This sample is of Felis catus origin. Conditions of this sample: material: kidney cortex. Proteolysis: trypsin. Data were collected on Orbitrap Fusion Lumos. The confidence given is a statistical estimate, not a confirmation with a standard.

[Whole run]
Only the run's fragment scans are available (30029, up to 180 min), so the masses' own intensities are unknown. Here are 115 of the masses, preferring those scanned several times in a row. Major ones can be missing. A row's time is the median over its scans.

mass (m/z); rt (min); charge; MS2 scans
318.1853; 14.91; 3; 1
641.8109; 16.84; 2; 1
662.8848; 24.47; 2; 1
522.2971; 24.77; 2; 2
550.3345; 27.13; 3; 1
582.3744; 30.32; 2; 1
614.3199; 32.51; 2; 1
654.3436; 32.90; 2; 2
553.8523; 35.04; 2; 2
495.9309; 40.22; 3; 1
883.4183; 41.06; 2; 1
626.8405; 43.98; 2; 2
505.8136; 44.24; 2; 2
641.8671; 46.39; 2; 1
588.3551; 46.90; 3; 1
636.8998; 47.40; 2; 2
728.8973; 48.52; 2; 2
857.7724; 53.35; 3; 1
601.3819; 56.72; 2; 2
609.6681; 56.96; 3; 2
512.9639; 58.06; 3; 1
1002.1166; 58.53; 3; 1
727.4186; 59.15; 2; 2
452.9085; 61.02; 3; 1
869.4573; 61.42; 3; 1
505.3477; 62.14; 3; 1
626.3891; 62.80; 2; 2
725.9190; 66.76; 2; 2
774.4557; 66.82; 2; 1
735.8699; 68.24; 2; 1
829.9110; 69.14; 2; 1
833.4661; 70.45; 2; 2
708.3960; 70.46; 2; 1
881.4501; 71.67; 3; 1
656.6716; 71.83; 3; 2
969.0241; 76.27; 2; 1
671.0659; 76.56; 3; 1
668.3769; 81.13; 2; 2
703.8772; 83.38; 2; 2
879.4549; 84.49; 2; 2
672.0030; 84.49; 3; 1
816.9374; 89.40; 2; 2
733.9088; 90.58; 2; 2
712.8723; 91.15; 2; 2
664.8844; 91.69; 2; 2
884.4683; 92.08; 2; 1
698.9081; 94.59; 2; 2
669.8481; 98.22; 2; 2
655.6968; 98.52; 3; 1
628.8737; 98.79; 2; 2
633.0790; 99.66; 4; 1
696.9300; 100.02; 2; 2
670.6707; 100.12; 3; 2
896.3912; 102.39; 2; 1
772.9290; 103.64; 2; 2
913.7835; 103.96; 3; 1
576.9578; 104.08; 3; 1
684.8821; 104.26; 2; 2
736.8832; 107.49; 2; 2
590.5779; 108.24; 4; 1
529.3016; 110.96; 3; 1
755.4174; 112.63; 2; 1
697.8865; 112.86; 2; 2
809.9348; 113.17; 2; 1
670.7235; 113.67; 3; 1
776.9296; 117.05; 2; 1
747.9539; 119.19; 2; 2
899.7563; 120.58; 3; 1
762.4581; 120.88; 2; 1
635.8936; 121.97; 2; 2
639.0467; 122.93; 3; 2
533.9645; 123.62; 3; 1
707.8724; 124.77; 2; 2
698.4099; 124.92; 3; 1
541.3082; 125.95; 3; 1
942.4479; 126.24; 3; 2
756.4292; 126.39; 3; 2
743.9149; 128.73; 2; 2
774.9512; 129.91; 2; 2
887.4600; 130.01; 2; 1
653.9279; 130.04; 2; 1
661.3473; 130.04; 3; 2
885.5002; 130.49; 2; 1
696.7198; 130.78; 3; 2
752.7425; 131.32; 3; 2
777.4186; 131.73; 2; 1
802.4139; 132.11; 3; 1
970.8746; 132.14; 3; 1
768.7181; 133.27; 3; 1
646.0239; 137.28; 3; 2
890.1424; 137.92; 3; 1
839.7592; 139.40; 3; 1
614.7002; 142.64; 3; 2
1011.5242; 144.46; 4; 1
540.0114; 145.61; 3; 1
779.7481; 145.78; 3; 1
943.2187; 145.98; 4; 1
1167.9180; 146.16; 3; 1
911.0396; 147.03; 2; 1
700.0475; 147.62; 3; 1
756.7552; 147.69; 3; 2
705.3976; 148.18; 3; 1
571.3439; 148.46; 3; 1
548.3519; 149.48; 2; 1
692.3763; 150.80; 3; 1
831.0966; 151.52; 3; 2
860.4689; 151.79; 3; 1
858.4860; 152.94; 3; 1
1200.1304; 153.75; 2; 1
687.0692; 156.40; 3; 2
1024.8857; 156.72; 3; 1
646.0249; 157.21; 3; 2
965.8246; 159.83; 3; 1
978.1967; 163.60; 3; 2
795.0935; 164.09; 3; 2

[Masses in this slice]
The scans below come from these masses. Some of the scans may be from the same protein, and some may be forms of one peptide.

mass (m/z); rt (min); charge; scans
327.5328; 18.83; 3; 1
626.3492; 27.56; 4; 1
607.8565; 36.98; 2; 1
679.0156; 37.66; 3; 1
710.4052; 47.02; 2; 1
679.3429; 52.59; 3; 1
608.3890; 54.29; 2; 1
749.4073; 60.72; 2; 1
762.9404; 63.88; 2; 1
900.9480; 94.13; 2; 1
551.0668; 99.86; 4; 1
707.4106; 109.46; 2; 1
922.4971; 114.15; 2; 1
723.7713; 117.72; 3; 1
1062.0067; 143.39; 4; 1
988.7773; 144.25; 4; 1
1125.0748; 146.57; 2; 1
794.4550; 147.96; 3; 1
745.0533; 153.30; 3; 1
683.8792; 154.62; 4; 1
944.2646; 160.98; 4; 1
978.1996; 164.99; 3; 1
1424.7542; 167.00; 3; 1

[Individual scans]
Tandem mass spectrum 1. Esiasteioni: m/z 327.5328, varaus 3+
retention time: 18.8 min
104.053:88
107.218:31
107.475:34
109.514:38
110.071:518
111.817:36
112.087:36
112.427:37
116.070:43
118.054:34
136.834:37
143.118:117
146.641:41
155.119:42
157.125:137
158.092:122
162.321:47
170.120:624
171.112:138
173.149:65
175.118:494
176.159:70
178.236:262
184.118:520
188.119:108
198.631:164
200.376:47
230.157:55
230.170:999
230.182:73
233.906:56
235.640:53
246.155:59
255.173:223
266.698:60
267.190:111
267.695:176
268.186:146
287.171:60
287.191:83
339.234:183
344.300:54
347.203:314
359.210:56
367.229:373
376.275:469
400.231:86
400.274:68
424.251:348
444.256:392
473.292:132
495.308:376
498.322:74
Ranking:
1. [+229.1629]-HGIPTAR: 0.95
Protein: Trifunctional purine biosynthetic protein adenosine-3 (GART, A0ABI7YY15)
Fragment assignments: 110.071 = immonium H, 112.087 = immonium R-NH3, 158.092 = y1-NH3, 175.118 = y1, 184.118 = b1^2+, 230.170 = cleaved tag, 246.155 = y2, 339.234 = a1, 347.203 = y3, 367.229 = b1, 424.251 = b2, 444.256 = y4

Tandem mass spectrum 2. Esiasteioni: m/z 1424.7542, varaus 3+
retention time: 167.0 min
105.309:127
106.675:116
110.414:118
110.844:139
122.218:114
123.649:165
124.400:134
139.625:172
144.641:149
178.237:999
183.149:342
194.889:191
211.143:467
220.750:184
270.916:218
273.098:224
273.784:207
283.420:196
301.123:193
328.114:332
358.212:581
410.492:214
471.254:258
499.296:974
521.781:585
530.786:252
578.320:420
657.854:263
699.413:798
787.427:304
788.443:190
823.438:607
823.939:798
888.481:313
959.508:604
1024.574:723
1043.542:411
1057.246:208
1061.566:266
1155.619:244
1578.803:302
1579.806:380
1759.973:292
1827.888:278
Ranking:
1. [+229.1629]-AWQTATATLSASNLIYPIFVTDVPDDVQPIDSLPGVAR via the M+1 peak: 0.60
2. anything else: 0.40
Protein: Delta-aminolevulinic acid dehydratase (ALAD, A0ABI7XYL0), if the peptide is right
Fragment assignments: 328.114 = int PDD, 358.212 = int PIF, 499.296 = y5, 699.413 = y7, 787.427 = b5, 888.481 = b6, 959.508 = b7, 1024.574 = y10, 1578.803 = y15, 1579.806 = y15 isotope

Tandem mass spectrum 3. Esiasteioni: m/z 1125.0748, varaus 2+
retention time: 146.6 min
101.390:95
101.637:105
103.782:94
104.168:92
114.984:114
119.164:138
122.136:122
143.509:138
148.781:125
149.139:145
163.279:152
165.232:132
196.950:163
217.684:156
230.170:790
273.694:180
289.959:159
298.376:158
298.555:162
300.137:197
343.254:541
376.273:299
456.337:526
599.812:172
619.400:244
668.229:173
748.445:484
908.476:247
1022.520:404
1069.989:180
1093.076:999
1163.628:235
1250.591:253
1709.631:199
Ranking:
1. [+229.1629]-LLYEC[+57.0215]NPMAYIM[+15.9949]EK[+229.1629]: 0.80
2. [+229.1629]-LLYEC[+57.0215]NPM[+15.9949]AYIMEK[+229.1629]: 0.20
Same sequence; the site is what is uncertain.
Protein: Fructose-1,6-bisphosphatase 1 (FBP1, A0ABI7WF20)
Fragment assignments, assuming the first: 230.170 = cleaved tag, 300.137 = int PMA, 343.254 = b1, 376.273 = y1, 456.337 = b2, 619.400 = b3, 748.445 = b4, 908.476 = b5, 1022.520 = b6, 1093.076 = parent-CH4SO^2+, 1163.628 = y8-CH4SO, 1250.591 = b8

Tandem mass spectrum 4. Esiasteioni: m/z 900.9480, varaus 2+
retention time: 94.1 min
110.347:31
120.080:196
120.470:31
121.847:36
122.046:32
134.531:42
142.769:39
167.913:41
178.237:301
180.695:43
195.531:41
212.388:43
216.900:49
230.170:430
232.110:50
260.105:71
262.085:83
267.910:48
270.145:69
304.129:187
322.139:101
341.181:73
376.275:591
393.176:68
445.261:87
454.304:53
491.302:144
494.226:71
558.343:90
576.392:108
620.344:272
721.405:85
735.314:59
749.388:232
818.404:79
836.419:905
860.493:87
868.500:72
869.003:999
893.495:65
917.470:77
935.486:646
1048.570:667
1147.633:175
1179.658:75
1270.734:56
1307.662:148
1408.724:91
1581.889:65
Ranking:
1. SSFATC[+57.0215]VLVSEEDK[+229.1629]: 0.99
Protein: Fructose-1,6-bisphosphatase 1 (FBP1, A0ABI7WF20)
Fragment assignments: 120.080 = immonium F, 230.170 = cleaved tag, 232.110 = int C[+57.0215]V-CO, 260.105 = int C[+57.0215]V, 262.085 = int TC[+57.0215], 304.129 = b3-H2O, 322.139 = b3, 376.275 = y1, 393.176 = b4, 491.302 = y2, 494.226 = b5, 620.344 = y3, 735.314 = b7-H2O, 749.388 = y4, 818.404 = y5-H2O, 836.419 = y5, 917.470 = y6-H2O, 935.486 = y6, 1048.570 = y7, 1147.633 = y8, 1307.662 = y9, 1408.724 = y10

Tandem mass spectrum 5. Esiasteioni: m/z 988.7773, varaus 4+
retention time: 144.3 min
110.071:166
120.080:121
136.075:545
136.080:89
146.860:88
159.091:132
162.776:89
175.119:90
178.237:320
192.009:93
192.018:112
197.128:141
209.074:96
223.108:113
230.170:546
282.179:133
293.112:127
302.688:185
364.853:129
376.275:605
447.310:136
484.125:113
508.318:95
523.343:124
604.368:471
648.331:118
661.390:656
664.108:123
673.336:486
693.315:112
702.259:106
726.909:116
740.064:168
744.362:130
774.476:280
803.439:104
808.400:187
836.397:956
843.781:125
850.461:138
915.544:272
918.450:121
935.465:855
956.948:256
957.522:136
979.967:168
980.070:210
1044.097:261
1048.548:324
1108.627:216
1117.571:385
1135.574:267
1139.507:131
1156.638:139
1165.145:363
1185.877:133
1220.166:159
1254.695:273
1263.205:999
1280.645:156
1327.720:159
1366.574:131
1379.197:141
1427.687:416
Ranking:
1. [+229.1629]-GQEEYVLSYEPVNQQEVNYTRPVIILGPMK[+229.1629]: 0.99
Protein: Disks large homolog 1 (DLG1, A0ABI7X870)
Fragment assignments: 136.075 = immonium Y, 197.128 = int PV, 230.170 = cleaved tag, 293.112 = int EY, 302.688 = y3^2+, 376.275 = y1, 604.368 = y3, 661.390 = y4, 673.336 = b4, 774.476 = y5, 808.400 = a5, 836.397 = b5, 915.544 = y14^2+, 935.465 = b6, 980.070 = y15^2+, 1044.097 = y16^2+, 1048.548 = b7, 1117.571 = b8-H2O, 1135.574 = b8, 1156.638 = y18-NH3^2+, 1165.145 = y18^2+, 1254.695 = y20-NH3^2+, 1263.205 = y20^2+, 1280.645 = b9-H2O, 1327.720 = y21^2+, 1427.687 = b10

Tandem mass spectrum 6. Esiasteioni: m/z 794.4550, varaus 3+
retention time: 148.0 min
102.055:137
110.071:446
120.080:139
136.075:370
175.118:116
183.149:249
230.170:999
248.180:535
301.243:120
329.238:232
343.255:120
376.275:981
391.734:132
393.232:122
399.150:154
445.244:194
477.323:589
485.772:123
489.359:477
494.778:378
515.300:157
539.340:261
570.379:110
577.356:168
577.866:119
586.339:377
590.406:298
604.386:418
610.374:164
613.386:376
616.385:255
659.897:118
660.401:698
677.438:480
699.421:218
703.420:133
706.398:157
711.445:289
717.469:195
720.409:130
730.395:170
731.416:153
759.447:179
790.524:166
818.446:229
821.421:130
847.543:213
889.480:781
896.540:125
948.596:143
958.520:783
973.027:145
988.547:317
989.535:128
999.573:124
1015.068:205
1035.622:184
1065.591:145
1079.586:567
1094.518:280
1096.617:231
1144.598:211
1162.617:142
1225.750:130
Ranking:
1. [+229.1629]-ATTLSN[+0.9840]AVSSLASTGLSLTK[+229.1629]: 0.99
Protein: ENTH domain-containing protein (PICALM, A0ABI7YYW7)
Fragment assignments: 230.170 = cleaved tag, 376.275 = y1, 477.323 = y2, 590.406 = y3, 610.374 = y10^2+, 616.385 = b4, 677.438 = y4, 703.420 = b5, 790.524 = y5, 818.446 = b6, 847.543 = y6, 889.480 = b7, 948.596 = y7, 988.547 = b8, 1035.622 = y8, 1144.598 = b10-H2O, 1162.617 = b10

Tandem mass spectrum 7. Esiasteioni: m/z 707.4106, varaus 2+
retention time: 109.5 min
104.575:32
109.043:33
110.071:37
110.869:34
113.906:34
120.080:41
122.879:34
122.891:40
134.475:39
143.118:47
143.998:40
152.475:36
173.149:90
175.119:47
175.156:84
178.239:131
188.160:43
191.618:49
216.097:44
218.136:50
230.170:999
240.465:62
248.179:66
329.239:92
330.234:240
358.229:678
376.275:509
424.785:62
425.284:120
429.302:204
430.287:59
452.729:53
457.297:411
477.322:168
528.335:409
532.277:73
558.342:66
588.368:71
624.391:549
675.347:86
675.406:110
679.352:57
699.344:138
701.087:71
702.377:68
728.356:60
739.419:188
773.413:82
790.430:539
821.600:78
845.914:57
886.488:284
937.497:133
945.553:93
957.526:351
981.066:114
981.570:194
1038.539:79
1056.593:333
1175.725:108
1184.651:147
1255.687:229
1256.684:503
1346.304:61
Ranking:
1. [+229.1629]-QVAFDFTK[+229.1629]: 0.99
Protein: ENTH domain-containing protein (PICALM, A0ABI7YYW7)
Fragment assignments: 120.080 = immonium F, 230.170 = cleaved tag, 330.234 = a1, 358.229 = b1, 376.275 = y1, 429.302 = a2, 457.297 = b2, 477.322 = y2, 528.335 = b3, 624.391 = y3, 675.406 = b4, 739.419 = y4, 790.430 = b5, 886.488 = y5, 937.497 = b6, 957.526 = y6, 1038.539 = b7, 1056.593 = y7

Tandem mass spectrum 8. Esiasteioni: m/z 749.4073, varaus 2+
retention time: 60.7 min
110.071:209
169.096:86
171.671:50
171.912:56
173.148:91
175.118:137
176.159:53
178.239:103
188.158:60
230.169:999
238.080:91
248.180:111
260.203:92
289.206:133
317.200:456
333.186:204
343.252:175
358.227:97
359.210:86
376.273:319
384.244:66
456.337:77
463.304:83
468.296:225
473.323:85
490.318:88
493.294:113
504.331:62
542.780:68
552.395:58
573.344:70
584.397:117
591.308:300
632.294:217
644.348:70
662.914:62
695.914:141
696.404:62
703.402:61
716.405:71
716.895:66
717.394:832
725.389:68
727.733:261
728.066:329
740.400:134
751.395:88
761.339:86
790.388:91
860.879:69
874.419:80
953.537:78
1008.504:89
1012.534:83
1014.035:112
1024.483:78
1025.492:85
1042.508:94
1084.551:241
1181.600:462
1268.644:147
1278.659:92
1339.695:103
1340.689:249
Ranking:
1. [+229.1629]-SPPLLESPDASR: 0.99
Protein: Sorting nexin-17 (SNX17, A0ABI7X699)
Fragment assignments: 175.118 = y1, 230.169 = cleaved tag, 289.206 = a1, 317.200 = b1, 333.186 = y3, 493.294 = b3-H2O, 542.780 = y10^2+, 591.308 = y11^2+, 632.294 = y6, 740.400 = parent-H2O^2+, 761.339 = y7, 874.419 = y8, 953.537 = b7, 1084.551 = y10, 1181.600 = y11

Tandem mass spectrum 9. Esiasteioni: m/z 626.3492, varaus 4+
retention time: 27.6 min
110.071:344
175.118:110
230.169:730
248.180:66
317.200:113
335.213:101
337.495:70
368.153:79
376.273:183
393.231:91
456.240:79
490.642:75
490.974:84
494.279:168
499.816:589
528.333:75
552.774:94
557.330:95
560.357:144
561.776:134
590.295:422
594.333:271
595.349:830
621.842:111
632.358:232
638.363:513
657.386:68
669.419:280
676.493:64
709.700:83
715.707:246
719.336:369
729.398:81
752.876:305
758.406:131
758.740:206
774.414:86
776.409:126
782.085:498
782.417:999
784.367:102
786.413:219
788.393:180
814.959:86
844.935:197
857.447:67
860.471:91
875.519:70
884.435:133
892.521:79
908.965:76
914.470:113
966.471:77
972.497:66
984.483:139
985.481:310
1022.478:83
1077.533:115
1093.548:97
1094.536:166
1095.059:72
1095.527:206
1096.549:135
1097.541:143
Ranking:
1. [+229.1629]-SSADEPSEK[+229.1629]DALQPGRK[+229.1629]: 0.99
Protein: Fructose-1,6-bisphosphatase 1 (FBP1, A0ABI7WF20)
Fragment assignments: 230.169 = cleaved tag, 317.200 = b1, 335.213 = y4-NH3^2+, 376.273 = y1, 490.974 = y9^3+, 499.816 = y7^2+, 557.330 = y8^2+, 590.295 = b4, 595.349 = y12^3+, 621.842 = parent-H2O^4+, 638.363 = y13^3+, 669.419 = y4-NH3, 709.700 = b16^3+, 719.336 = b5, 729.398 = y16^3+, 752.876 = b10^2+, 786.413 = int PSEK[+229.1629]D, 788.393 = b11^2+, 844.935 = b12^2+, 857.447 = int PSEK[+229.1629]DA, 892.521 = y12^2+, 908.965 = b13^2+

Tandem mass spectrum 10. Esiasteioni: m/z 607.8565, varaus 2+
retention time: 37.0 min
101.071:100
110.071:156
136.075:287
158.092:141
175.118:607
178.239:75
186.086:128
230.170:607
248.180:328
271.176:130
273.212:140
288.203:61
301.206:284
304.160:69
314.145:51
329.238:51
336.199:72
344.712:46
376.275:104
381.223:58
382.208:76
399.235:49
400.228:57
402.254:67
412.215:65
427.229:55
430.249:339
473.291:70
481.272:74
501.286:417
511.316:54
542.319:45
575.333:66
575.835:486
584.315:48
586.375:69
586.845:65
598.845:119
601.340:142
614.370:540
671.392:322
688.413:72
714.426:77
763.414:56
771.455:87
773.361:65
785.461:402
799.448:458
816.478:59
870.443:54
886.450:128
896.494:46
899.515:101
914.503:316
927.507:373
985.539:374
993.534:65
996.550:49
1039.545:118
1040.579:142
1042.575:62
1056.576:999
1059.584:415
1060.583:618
Ranking:
1. [+229.1629]-AEALGQQLR: 0.99
Protein: Apolipoprotein E (NOP53, A0ABI7Y791)
Fragment assignments: 101.071 = immonium Q, 158.092 = y1-NH3, 175.118 = y1, 186.086 = int GQ, 230.170 = cleaved tag, 271.176 = y2-NH3, 273.212 = a1, 288.203 = y2, 301.206 = b1, 314.145 = int GQQ, 399.235 = y3-NH3, 402.254 = a2, 427.229 = int LGQQ, 430.249 = b2, 473.291 = a3, 501.286 = b3, 584.315 = y5-NH3, 586.375 = a4, 598.845 = parent-H2O^2+, 601.340 = y5, 614.370 = b4, 671.392 = b5, 714.426 = y6, 771.455 = a6, 785.461 = y7, 799.448 = b6, 896.494 = y8-H2O, 899.515 = a7, 914.503 = y8, 927.507 = b7

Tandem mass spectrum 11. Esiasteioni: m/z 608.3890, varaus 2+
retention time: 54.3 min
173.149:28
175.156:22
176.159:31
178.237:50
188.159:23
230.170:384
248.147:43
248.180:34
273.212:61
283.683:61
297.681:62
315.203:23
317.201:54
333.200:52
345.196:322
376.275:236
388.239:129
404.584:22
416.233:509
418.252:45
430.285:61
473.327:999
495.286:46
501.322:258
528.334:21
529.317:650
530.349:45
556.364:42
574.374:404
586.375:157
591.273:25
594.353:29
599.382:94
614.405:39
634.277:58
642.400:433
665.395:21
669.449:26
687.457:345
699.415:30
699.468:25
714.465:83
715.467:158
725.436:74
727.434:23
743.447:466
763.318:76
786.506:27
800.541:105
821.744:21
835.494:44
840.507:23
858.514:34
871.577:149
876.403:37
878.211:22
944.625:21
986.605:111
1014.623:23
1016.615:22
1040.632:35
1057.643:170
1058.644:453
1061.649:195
Ranking:
1. [+229.1629]-DAIITPK[+229.1629]: 0.99
Protein: Fructose-1,6-bisphosphatase isozyme 2 (FBP2, A0ABI7WG32)
Fragment assignments: 230.170 = cleaved tag, 317.201 = a1, 345.196 = b1, 376.275 = y1, 388.239 = a2, 416.233 = b2, 473.327 = y2, 501.322 = a3, 529.317 = b3, 556.364 = y3-H2O, 574.374 = y3, 599.382 = parent-H2O^2+, 614.405 = a4, 642.400 = b4, 669.449 = y4-H2O, 687.457 = y4, 725.436 = b5-H2O, 743.447 = b5, 800.541 = y5, 840.507 = b6, 871.577 = y6

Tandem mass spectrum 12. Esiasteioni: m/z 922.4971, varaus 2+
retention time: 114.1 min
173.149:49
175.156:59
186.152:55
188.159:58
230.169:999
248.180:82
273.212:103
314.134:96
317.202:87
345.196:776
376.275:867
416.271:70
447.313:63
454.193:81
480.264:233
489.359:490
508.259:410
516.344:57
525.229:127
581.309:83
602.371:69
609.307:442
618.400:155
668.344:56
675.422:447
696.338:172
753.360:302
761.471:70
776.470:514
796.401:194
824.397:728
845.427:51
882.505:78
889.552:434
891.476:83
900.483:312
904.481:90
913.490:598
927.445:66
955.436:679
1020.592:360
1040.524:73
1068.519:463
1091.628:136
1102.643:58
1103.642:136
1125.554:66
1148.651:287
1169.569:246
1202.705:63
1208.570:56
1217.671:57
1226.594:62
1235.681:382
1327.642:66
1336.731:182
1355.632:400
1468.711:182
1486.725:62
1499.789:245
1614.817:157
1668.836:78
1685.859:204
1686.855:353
Ranking:
1. [+229.1629]-DYTSGAMLTGELK[+229.1629]: 0.99
Protein: Tryptophan--tRNA ligase, cytoplasmic (WARS1, A0ABI7XNA1)
Fragment assignments: 230.169 = cleaved tag, 317.202 = a1, 345.196 = b1, 376.275 = y1, 480.264 = a2, 489.359 = y2, 508.259 = b2, 581.309 = a3, 609.307 = b3, 618.400 = y3, 668.344 = a4, 675.422 = y4, 696.338 = b4, 753.360 = b5, 776.470 = y5, 796.401 = a6, 824.397 = b6, 889.552 = y6, 913.490 = parent-H2O^2+, 927.445 = a7, 955.436 = b7, 1020.592 = y7, 1040.524 = a8, 1068.519 = b8, 1091.628 = y8, 1148.651 = y9, 1169.569 = b9, 1208.570 = b10-H2O, 1217.671 = y10-H2O, 1226.594 = b10, 1235.681 = y10, 1327.642 = a11, 1336.731 = y11, 1355.632 = b11, 1468.711 = b12, 1499.789 = y12

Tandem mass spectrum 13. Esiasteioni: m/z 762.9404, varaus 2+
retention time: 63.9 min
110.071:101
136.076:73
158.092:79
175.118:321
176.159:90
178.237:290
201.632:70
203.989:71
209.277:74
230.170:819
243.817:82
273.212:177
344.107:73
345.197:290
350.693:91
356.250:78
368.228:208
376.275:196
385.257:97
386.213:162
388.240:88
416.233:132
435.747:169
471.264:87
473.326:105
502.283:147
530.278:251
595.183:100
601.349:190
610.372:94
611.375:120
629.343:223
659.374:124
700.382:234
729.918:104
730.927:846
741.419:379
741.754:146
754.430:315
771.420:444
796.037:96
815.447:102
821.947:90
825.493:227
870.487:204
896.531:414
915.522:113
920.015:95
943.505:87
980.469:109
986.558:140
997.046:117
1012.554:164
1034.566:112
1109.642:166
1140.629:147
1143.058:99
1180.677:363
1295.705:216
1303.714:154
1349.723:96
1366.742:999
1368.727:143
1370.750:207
Ranking:
1. [+229.1629]-N[+0.9840]ANVAAVAAQPLR: 0.99
Protein: Apolipoprotein E (NOP53, A0ABI7Y791)
Fragment assignments: 158.092 = y1-NH3, 175.118 = y1, 230.170 = cleaved tag, 345.197 = b1, 368.228 = y3-NH3, 385.257 = y3, 388.240 = a2, 416.233 = b2, 502.283 = a3, 530.278 = b3, 601.349 = a4, 629.343 = b4, 700.382 = b5, 754.430 = parent-NH3^2+, 771.420 = b6, 825.493 = y8, 870.487 = b7, 896.531 = y9, 1012.554 = b9, 1109.642 = y11, 1140.629 = b10, 1180.677 = y12

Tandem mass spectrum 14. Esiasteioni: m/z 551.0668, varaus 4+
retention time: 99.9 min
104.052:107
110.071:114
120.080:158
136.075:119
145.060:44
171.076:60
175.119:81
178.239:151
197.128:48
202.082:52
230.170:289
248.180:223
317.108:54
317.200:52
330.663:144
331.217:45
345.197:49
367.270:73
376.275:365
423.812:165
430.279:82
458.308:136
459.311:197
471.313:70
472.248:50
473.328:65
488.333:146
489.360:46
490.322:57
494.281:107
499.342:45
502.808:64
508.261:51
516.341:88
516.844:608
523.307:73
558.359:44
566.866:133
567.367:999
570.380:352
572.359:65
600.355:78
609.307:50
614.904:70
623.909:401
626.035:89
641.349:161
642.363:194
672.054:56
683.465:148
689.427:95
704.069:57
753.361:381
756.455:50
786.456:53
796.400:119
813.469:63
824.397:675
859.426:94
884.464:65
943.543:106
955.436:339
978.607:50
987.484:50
Relative to scan 12, this peptide measures about 357.26 Da heavier. The peaks in common include that scan's b1, b2, b3, b5, b6, b7 and y1.
Ranking:
1. [+229.1629]-DYTSGAMLTGELK[+229.1629]K[+229.1629]: 0.99
Protein: Tryptophan--tRNA ligase, cytoplasmic (WARS1, A0ABI7XNA1)
Fragment assignments: 104.052 = immonium M, 136.075 = immonium Y, 145.060 = int SG, 230.170 = cleaved tag, 317.200 = a1, 345.197 = b1, 367.270 = y2^2+, 376.275 = y1, 423.812 = y3^2+, 488.333 = y4^2+, 508.261 = b2, 516.844 = y5^2+, 558.359 = y6-H2O^2+, 567.367 = y6^2+, 609.307 = b3, 614.904 = y7-H2O^2+, 623.909 = y7^2+, 689.427 = y8^2+, 753.361 = b5, 796.400 = a6, 824.397 = b6, 955.436 = b7

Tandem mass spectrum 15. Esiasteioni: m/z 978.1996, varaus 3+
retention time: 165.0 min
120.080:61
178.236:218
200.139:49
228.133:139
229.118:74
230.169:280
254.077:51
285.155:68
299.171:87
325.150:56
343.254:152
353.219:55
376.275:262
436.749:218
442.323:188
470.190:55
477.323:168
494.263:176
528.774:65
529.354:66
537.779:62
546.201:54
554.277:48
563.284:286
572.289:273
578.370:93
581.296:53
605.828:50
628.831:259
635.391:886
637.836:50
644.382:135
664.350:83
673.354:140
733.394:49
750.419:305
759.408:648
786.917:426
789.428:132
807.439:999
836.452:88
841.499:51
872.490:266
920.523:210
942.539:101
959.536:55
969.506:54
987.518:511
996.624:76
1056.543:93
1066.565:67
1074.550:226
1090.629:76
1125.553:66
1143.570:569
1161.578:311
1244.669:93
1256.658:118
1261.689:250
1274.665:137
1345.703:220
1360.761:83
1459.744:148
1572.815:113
Ranking:
1. [+229.1629]-LVSDDLDSSLANLVGNLGIGN[+0.9840]GTTK[+229.1629]: 0.99
Protein: ENTH domain-containing protein (PICALM, A0ABI7YYW7)
Fragment assignments: 200.139 = int NL-CO, 228.133 = int NL, 229.118 = int DL, 230.169 = cleaved tag, 285.155 = int GNL, 299.171 = int LAN, 343.254 = b1, 376.275 = y1, 442.323 = b2, 477.323 = y2, 529.354 = b3, 578.370 = y3, 635.391 = y4, 644.382 = b4, 733.394 = y5-NH3, 750.419 = y5, 759.408 = b5, 789.428 = y6-H2O, 807.439 = y6, 872.490 = b6, 920.523 = y7, 959.536 = y8-H2O, 969.506 = b7-H2O, 987.518 = b7, 1056.543 = b8-H2O, 1074.550 = b8, 1090.629 = y9, 1143.570 = b9-H2O, 1161.578 = b9, 1244.669 = y11-NH3, 1256.658 = b10-H2O, 1261.689 = y11, 1274.665 = b10, 1345.703 = b11, 1360.761 = y12, 1459.744 = b12, 1572.815 = b13

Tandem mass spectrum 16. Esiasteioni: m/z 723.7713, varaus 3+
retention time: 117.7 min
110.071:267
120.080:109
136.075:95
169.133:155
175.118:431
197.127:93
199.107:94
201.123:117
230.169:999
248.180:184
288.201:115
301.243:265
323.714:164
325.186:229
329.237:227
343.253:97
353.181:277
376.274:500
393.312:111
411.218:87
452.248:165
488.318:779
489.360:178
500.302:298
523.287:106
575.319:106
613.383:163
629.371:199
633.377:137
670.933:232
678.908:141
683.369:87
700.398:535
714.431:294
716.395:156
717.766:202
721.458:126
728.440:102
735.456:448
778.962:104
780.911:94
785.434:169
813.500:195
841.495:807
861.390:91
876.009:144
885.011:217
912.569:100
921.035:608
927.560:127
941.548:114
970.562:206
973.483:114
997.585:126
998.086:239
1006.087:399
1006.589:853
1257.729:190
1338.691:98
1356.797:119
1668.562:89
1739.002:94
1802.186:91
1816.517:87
Ranking:
1. [+229.1629]-VGNLTVVAK[+229.1629]EPDSILR: 0.99
Protein: Aspartate aminotransferase (GOT1, A0ABI7YEG4)
Fragment assignments: 175.118 = y1, 201.123 = int TV, 230.169 = cleaved tag, 288.201 = y2, 301.243 = a1, 329.237 = b1, 488.318 = y4, 500.302 = b3, 613.383 = b4, 629.371 = y9^2+, 670.933 = b9^2+, 678.908 = y10^2+, 683.369 = y6-NH3, 700.398 = y6, 714.431 = b5, 717.766 = parent-H2O^3+, 728.440 = y11^2+, 735.456 = b10^2+, 778.962 = y12^2+, 813.500 = b6, 841.495 = b12^2+, 876.009 = b13-H2O^2+, 885.011 = b13^2+, 912.569 = b7, 921.035 = y15^2+, 941.548 = b14^2+, 998.086 = b15^2+, 1257.729 = y9, 1356.797 = y10

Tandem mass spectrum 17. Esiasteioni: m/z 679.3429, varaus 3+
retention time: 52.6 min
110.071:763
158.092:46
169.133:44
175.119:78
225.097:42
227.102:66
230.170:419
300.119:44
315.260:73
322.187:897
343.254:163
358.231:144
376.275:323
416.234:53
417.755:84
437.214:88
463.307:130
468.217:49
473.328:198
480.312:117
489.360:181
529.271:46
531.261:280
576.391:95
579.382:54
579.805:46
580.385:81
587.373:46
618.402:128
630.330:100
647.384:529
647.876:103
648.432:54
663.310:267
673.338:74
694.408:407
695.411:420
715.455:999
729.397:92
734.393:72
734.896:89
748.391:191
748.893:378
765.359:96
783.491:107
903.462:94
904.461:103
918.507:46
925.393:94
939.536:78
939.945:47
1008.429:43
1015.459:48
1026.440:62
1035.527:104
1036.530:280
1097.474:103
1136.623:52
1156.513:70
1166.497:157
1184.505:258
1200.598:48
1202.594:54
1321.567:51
Ranking:
1. [+229.1629]-GEN[+0.9840]FSC[+57.0215]TASHPELK[+229.1629]: 0.99
Protein: IgA constant region (A0A291NGR8)
Fragment assignments: 110.071 = immonium H, 230.170 = cleaved tag, 358.231 = y4^2+, 376.275 = y1, 416.234 = b2, 417.755 = y5-H2O^2+, 489.360 = y2, 531.261 = b3, 618.402 = y3, 673.338 = parent-H2O^3+, 715.455 = y4, 765.359 = b5, 925.393 = b6, 939.536 = y6, 1008.429 = b7-H2O, 1026.440 = b7, 1097.474 = b8, 1156.513 = a9, 1166.497 = b9-H2O, 1184.505 = b9, 1321.567 = b10

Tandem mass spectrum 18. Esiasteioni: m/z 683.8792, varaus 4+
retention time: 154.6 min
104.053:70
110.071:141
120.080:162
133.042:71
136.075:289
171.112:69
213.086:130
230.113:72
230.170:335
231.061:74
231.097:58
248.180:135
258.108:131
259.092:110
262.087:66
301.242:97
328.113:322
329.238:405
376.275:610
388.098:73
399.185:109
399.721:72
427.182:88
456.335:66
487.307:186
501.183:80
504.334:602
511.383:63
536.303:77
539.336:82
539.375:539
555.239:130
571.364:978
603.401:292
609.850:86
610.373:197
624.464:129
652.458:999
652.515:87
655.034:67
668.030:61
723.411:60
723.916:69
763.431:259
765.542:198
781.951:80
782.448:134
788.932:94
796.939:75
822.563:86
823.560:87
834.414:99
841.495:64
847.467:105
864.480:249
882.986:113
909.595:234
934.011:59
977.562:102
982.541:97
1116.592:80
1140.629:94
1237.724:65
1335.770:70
Ranking:
1. [+229.1629]-VPLILGSPDDVQEYLTC[+57.0215]VQK[+229.1629]: 0.99
Protein: Fructose-1,6-bisphosphatase isozyme 2 (FBP2, A0ABI7WG32)
Fragment assignments: 133.042 = immonium C(cam), 136.075 = immonium Y, 171.112 = int LG, 213.086 = int PD, 230.113 = int QE-CO, 230.170 = cleaved tag, 231.061 = int DD, 258.108 = int QE, 262.087 = int TC[+57.0215], 301.242 = a1, 328.113 = int PDD, 329.238 = b1, 376.275 = y1, 427.182 = int PDDV, 487.307 = y2-NH3, 504.334 = y2, 511.383 = a3, 539.375 = b3, 555.239 = int PDDVQ, 603.401 = y3, 624.464 = a4, 652.458 = b4, 763.431 = y4, 765.542 = b5, 822.563 = b6, 823.560 = b6 isotope, 864.480 = y5, 909.595 = b7, 977.562 = y6, 1140.629 = y7, 1335.770 = b11

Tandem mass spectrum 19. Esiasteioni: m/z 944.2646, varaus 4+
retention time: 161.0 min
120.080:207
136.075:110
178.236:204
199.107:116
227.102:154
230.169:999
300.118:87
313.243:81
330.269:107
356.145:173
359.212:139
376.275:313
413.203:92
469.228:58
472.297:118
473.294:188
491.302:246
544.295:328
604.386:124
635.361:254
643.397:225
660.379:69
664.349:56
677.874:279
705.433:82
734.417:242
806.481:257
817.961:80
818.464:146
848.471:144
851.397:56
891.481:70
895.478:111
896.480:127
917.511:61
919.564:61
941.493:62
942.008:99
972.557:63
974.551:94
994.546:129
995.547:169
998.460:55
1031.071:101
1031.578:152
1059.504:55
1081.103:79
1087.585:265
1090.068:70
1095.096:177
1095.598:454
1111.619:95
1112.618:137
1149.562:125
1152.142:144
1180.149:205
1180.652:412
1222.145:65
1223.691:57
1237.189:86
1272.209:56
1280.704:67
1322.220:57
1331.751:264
Ranking:
1. [+229.1629]-GHHVAQLDPLGILDADLDSFVPSDLITTIDK[+229.1629]: 0.90
Protein: oxoglutarate dehydrogenase (succinyl-transferring) (OGDHL, A0ABI7WQU9)
Fragment assignments: 120.080 = immonium F, 230.169 = cleaved tag, 300.118 = int PSD, 376.275 = y1, 413.203 = int PSDL, 473.294 = y2-H2O, 491.302 = y2, 544.295 = b8^2+, 604.386 = y3, 660.379 = b4, 677.874 = b11^2+, 705.433 = y4, 734.417 = b12^2+, 806.481 = y5, 848.471 = b14^2+, 919.564 = y6, 972.557 = b7, 1087.585 = b8, 1090.068 = b19-H2O^2+, 1222.145 = b21^2+, 1280.704 = b10-NH3, 1331.751 = y10

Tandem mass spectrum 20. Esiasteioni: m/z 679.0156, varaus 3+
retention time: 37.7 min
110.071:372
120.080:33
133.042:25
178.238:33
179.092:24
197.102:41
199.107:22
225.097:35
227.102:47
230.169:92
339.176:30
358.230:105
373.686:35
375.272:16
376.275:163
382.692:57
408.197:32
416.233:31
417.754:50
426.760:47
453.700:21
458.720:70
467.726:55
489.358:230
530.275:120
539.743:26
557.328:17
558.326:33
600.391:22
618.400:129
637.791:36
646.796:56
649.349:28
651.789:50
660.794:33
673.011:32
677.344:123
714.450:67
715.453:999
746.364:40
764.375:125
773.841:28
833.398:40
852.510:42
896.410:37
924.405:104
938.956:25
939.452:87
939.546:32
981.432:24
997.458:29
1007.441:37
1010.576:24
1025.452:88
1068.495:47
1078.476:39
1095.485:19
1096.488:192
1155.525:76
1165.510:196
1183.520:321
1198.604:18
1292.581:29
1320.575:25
Compared with scan 17, this peptide measures about 0.98 Da lighter. The peaks in common include scan 17's b2, y1, y2, y3, y4, y4^2+ and y6. Shifted by that mass: scan 17's b3 to 530.275, b5 to 764.375, b6 to 924.405, b7 to 1025.452, b8 to 1096.488.
Ranking:
1. [+229.1629]-GENFSC[+57.0215]TASHPELK[+229.1629]: 0.99
Protein: IgA constant region (A0A291NGR8)
Fragment assignments: 110.071 = immonium H, 120.080 = immonium F, 133.042 = immonium C(cam), 197.102 = int SH-CO, 199.107 = int PE-CO, 225.097 = int SH, 227.102 = int PE, 230.169 = cleaved tag, 358.230 = y4^2+, 376.275 = y1, 416.233 = b2, 417.754 = y5-H2O^2+, 426.760 = y5^2+, 489.358 = y2, 530.275 = b3, 600.391 = y3-H2O, 618.400 = y3, 649.349 = a4, 651.789 = b10-H2O^2+, 660.794 = b10^2+, 673.011 = parent-H2O^3+, 677.344 = b4, 715.453 = y4, 746.364 = b5-H2O, 764.375 = b5, 773.841 = b12^2+, 852.510 = y5, 896.410 = a6, 924.405 = b6, 939.546 = y6, 997.458 = a7, 1007.441 = b7-H2O, 1010.576 = y7, 1025.452 = b7, 1068.495 = a8, 1078.476 = b8-H2O, 1096.488 = b8, 1155.525 = a9, 1165.510 = b9-H2O, 1183.520 = b9, 1292.581 = a10, 1320.575 = b10

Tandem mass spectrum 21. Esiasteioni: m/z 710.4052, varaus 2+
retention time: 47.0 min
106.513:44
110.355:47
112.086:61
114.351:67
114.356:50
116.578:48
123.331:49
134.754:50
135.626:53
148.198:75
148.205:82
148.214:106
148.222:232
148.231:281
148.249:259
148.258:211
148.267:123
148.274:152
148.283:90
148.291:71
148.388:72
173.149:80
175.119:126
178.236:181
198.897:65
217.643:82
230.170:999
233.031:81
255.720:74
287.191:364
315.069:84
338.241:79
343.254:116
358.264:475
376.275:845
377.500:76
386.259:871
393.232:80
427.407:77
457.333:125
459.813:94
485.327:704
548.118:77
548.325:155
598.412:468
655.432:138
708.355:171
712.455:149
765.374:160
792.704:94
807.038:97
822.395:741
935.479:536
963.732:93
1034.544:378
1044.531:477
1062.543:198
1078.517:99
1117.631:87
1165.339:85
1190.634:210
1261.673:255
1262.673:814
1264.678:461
Ranking:
1. [+229.1629]-GVVLGGC[+57.0215]GDK[+229.1629]: 0.99
Protein: 4-aminobutyrate aminotransferase, mitochondrial (ABAT, A0ABI7WQ92)
Fragment assignments: 230.170 = cleaved tag, 287.191 = b1, 358.264 = a2, 376.275 = y1, 386.259 = b2, 457.333 = a3, 485.327 = b3, 548.325 = y3, 598.412 = b4, 655.432 = b5, 708.355 = y4, 712.455 = b6, 765.374 = y5, 822.395 = y6, 935.479 = y7, 1034.544 = y8, 1044.531 = b9

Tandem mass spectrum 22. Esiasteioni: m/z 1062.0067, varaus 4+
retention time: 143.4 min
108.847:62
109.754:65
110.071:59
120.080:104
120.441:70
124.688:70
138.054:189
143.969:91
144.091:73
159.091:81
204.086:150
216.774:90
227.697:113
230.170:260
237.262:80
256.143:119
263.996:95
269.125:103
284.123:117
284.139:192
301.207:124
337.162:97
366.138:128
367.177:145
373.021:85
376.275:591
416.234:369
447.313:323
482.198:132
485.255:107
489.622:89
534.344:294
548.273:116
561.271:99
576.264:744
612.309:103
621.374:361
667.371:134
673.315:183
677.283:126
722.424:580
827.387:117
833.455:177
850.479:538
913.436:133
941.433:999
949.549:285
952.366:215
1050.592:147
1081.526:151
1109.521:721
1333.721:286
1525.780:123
Ranking:
1. [+229.1629]-ADC[+57.0215]PPGNPAPGNNSGLGATEAEEDFVDPWTVQTSSAK[+229.1629]: 0.90
Protein: Tryptophan--tRNA ligase, cytoplasmic (WARS1, A0ABI7XNA1)
Fragment assignments: 120.080 = immonium F, 159.091 = immonium W, 230.170 = cleaved tag, 256.143 = int PW-CO, 269.125 = int PGN, 284.139 = int PW, 301.207 = b1, 376.275 = y1, 416.234 = b2, 447.313 = y2, 534.344 = y3, 548.273 = a3, 576.264 = b3, 612.309 = int PWTVQ, 621.374 = y4, 667.371 = y10^2+, 673.315 = b4, 722.424 = y5, 827.387 = b6, 833.455 = y6-NH3, 850.479 = y6, 913.436 = a7, 941.433 = b7, 949.549 = y7, 1050.592 = y8, 1081.526 = a9, 1109.521 = b9, 1333.721 = y10

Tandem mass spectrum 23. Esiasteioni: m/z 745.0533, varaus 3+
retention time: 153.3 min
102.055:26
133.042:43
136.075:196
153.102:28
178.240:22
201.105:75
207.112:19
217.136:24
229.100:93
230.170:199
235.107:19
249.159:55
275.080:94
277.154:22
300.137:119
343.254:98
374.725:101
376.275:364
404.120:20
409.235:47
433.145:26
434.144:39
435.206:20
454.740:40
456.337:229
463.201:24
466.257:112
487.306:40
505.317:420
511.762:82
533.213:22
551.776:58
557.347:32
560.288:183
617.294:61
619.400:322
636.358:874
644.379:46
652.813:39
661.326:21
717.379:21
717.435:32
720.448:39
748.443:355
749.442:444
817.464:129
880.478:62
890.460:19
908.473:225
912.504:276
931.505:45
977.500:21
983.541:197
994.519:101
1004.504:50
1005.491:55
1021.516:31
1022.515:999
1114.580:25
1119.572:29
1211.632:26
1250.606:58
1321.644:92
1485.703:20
Ranking:
1. [+229.1629]-LLYEC[+57.0215]NPMAYIMEK[+229.1629]: 0.99
Protein: Fructose-1,6-bisphosphatase 1 (FBP1, A0ABI7WF20)
Fragment assignments: 102.055 = immonium E, 133.042 = immonium C(cam), 136.075 = immonium Y, 201.105 = int PM-CO, 207.112 = int AY-CO, 229.100 = int PM, 230.170 = cleaved tag, 235.107 = int AY, 249.159 = int LY-CO, 275.080 = int C[+57.0215]N, 277.154 = int LY, 300.137 = int PMA, 343.254 = b1, 376.275 = y1, 404.120 = int EC[+57.0215]N, 456.337 = b2, 463.201 = int PMAY, 487.306 = y2-H2O, 505.317 = y2, 619.400 = b3, 636.358 = y3, 720.448 = a4, 748.443 = b4, 749.442 = y4, 880.478 = a5, 890.460 = b5-H2O, 908.473 = b5, 912.504 = y5, 983.541 = y6, 994.519 = a6, 1004.504 = b6-H2O, 1005.491 = b6-NH3, 1022.515 = b6, 1114.580 = y7, 1119.572 = b7, 1211.632 = y8, 1250.606 = b8, 1321.644 = b9, 1485.703 = y10

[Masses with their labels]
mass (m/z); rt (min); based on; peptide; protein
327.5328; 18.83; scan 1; [+229.1629]-HGIPTAR; GART
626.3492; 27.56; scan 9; [+229.1629]-SSADEPSEK[+229.1629]DALQPGRK[+229.1629]; FBP1
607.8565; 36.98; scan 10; [+229.1629]-AEALGQQLR; NOP53
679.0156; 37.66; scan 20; [+229.1629]-GENFSC[+57.0215]TASHPELK[+229.1629]; IgA constant region (A0A291NGR8)
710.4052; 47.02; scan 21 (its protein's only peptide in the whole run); [+229.1629]-GVVLGGC[+57.0215]GDK[+229.1629]; ABAT (rests on one peptide)
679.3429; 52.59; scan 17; [+229.1629]-GEN[+0.9840]FSC[+57.0215]TASHPELK[+229.1629]; IgA constant region (A0A291NGR8)
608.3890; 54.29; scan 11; [+229.1629]-DAIITPK[+229.1629]; FBP2
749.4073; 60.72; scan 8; [+229.1629]-SPPLLESPDASR; SNX17
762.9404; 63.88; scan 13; [+229.1629]-N[+0.9840]ANVAAVAAQPLR; NOP53
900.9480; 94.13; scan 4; SSFATC[+57.0215]VLVSEEDK[+229.1629]; FBP1
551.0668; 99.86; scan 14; [+229.1629]-DYTSGAMLTGELK[+229.1629]K[+229.1629]; WARS1
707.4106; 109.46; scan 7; [+229.1629]-QVAFDFTK[+229.1629]; PICALM
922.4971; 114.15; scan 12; [+229.1629]-DYTSGAMLTGELK[+229.1629]; WARS1
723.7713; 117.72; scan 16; [+229.1629]-VGNLTVVAK[+229.1629]EPDSILR; GOT1
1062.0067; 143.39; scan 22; [+229.1629]-ADC[+57.0215]PPGNPAPGNNSGLGATEAEEDFVDPWTVQTSSAK[+229.1629]; WARS1
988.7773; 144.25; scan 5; [+229.1629]-GQEEYVLSYEPVNQQEVNYTRPVIILGPMK[+229.1629]; DLG1
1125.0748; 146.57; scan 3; [+229.1629]-LLYEC[+57.0215]NPMAYIM[+15.9949]EK[+229.1629] (site uncertain); FBP1
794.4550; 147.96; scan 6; [+229.1629]-ATTLSN[+0.9840]AVSSLASTGLSLTK[+229.1629]; PICALM
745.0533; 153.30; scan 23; [+229.1629]-LLYEC[+57.0215]NPMAYIMEK[+229.1629]; FBP1
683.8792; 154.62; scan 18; [+229.1629]-VPLILGSPDDVQEYLTC[+57.0215]VQK[+229.1629]; FBP2
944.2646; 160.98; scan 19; [+229.1629]-GHHVAQLDPLGILDADLDSFVPSDLITTIDK[+229.1629]; OGDHL
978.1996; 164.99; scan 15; [+229.1629]-LVSDDLDSSLANLVGNLGIGN[+0.9840]GTTK[+229.1629]; PICALM
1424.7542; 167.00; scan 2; [+229.1629]-AWQTATATLSASNLIYPIFVTDVPDDVQPIDSLPGVAR via the M+1 peak (uncertain); ALAD, if the peptide is right

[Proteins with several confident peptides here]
- Scans 3, 4, 9 and 23: 3 peptides of Fructose-1,6-bisphosphatase 1 (FBP1, A0ABI7WF20). These scans cover residues 88-101, 143-159 and 278-291 of its 338 residues.
- Scans 6, 7 and 15: 3 peptides of ENTH domain-containing protein (PICALM, A0ABI7YYW7). These scans cover residues 140-147, 299-318 and 530-554 of its 689 residues.
- Scans 10 and 13: 2 peptides of Apolipoprotein E (NOP53, A0ABI7Y791). These scans cover residues 197-209 and 212-220 of its 293 residues.
- Scans 11 and 18: 2 peptides of Fructose-1,6-bisphosphatase isozyme 2 (FBP2, A0ABI7WG32). These scans cover residues 102-108 and 315-334 of its 339 residues.
- Scans 12, 14 and 22: 3 peptides of Tryptophan--tRNA ligase, cytoplasmic (WARS1, A0ABI7XNA1). These scans cover residues 65-101 and 424-437 of its 476 residues.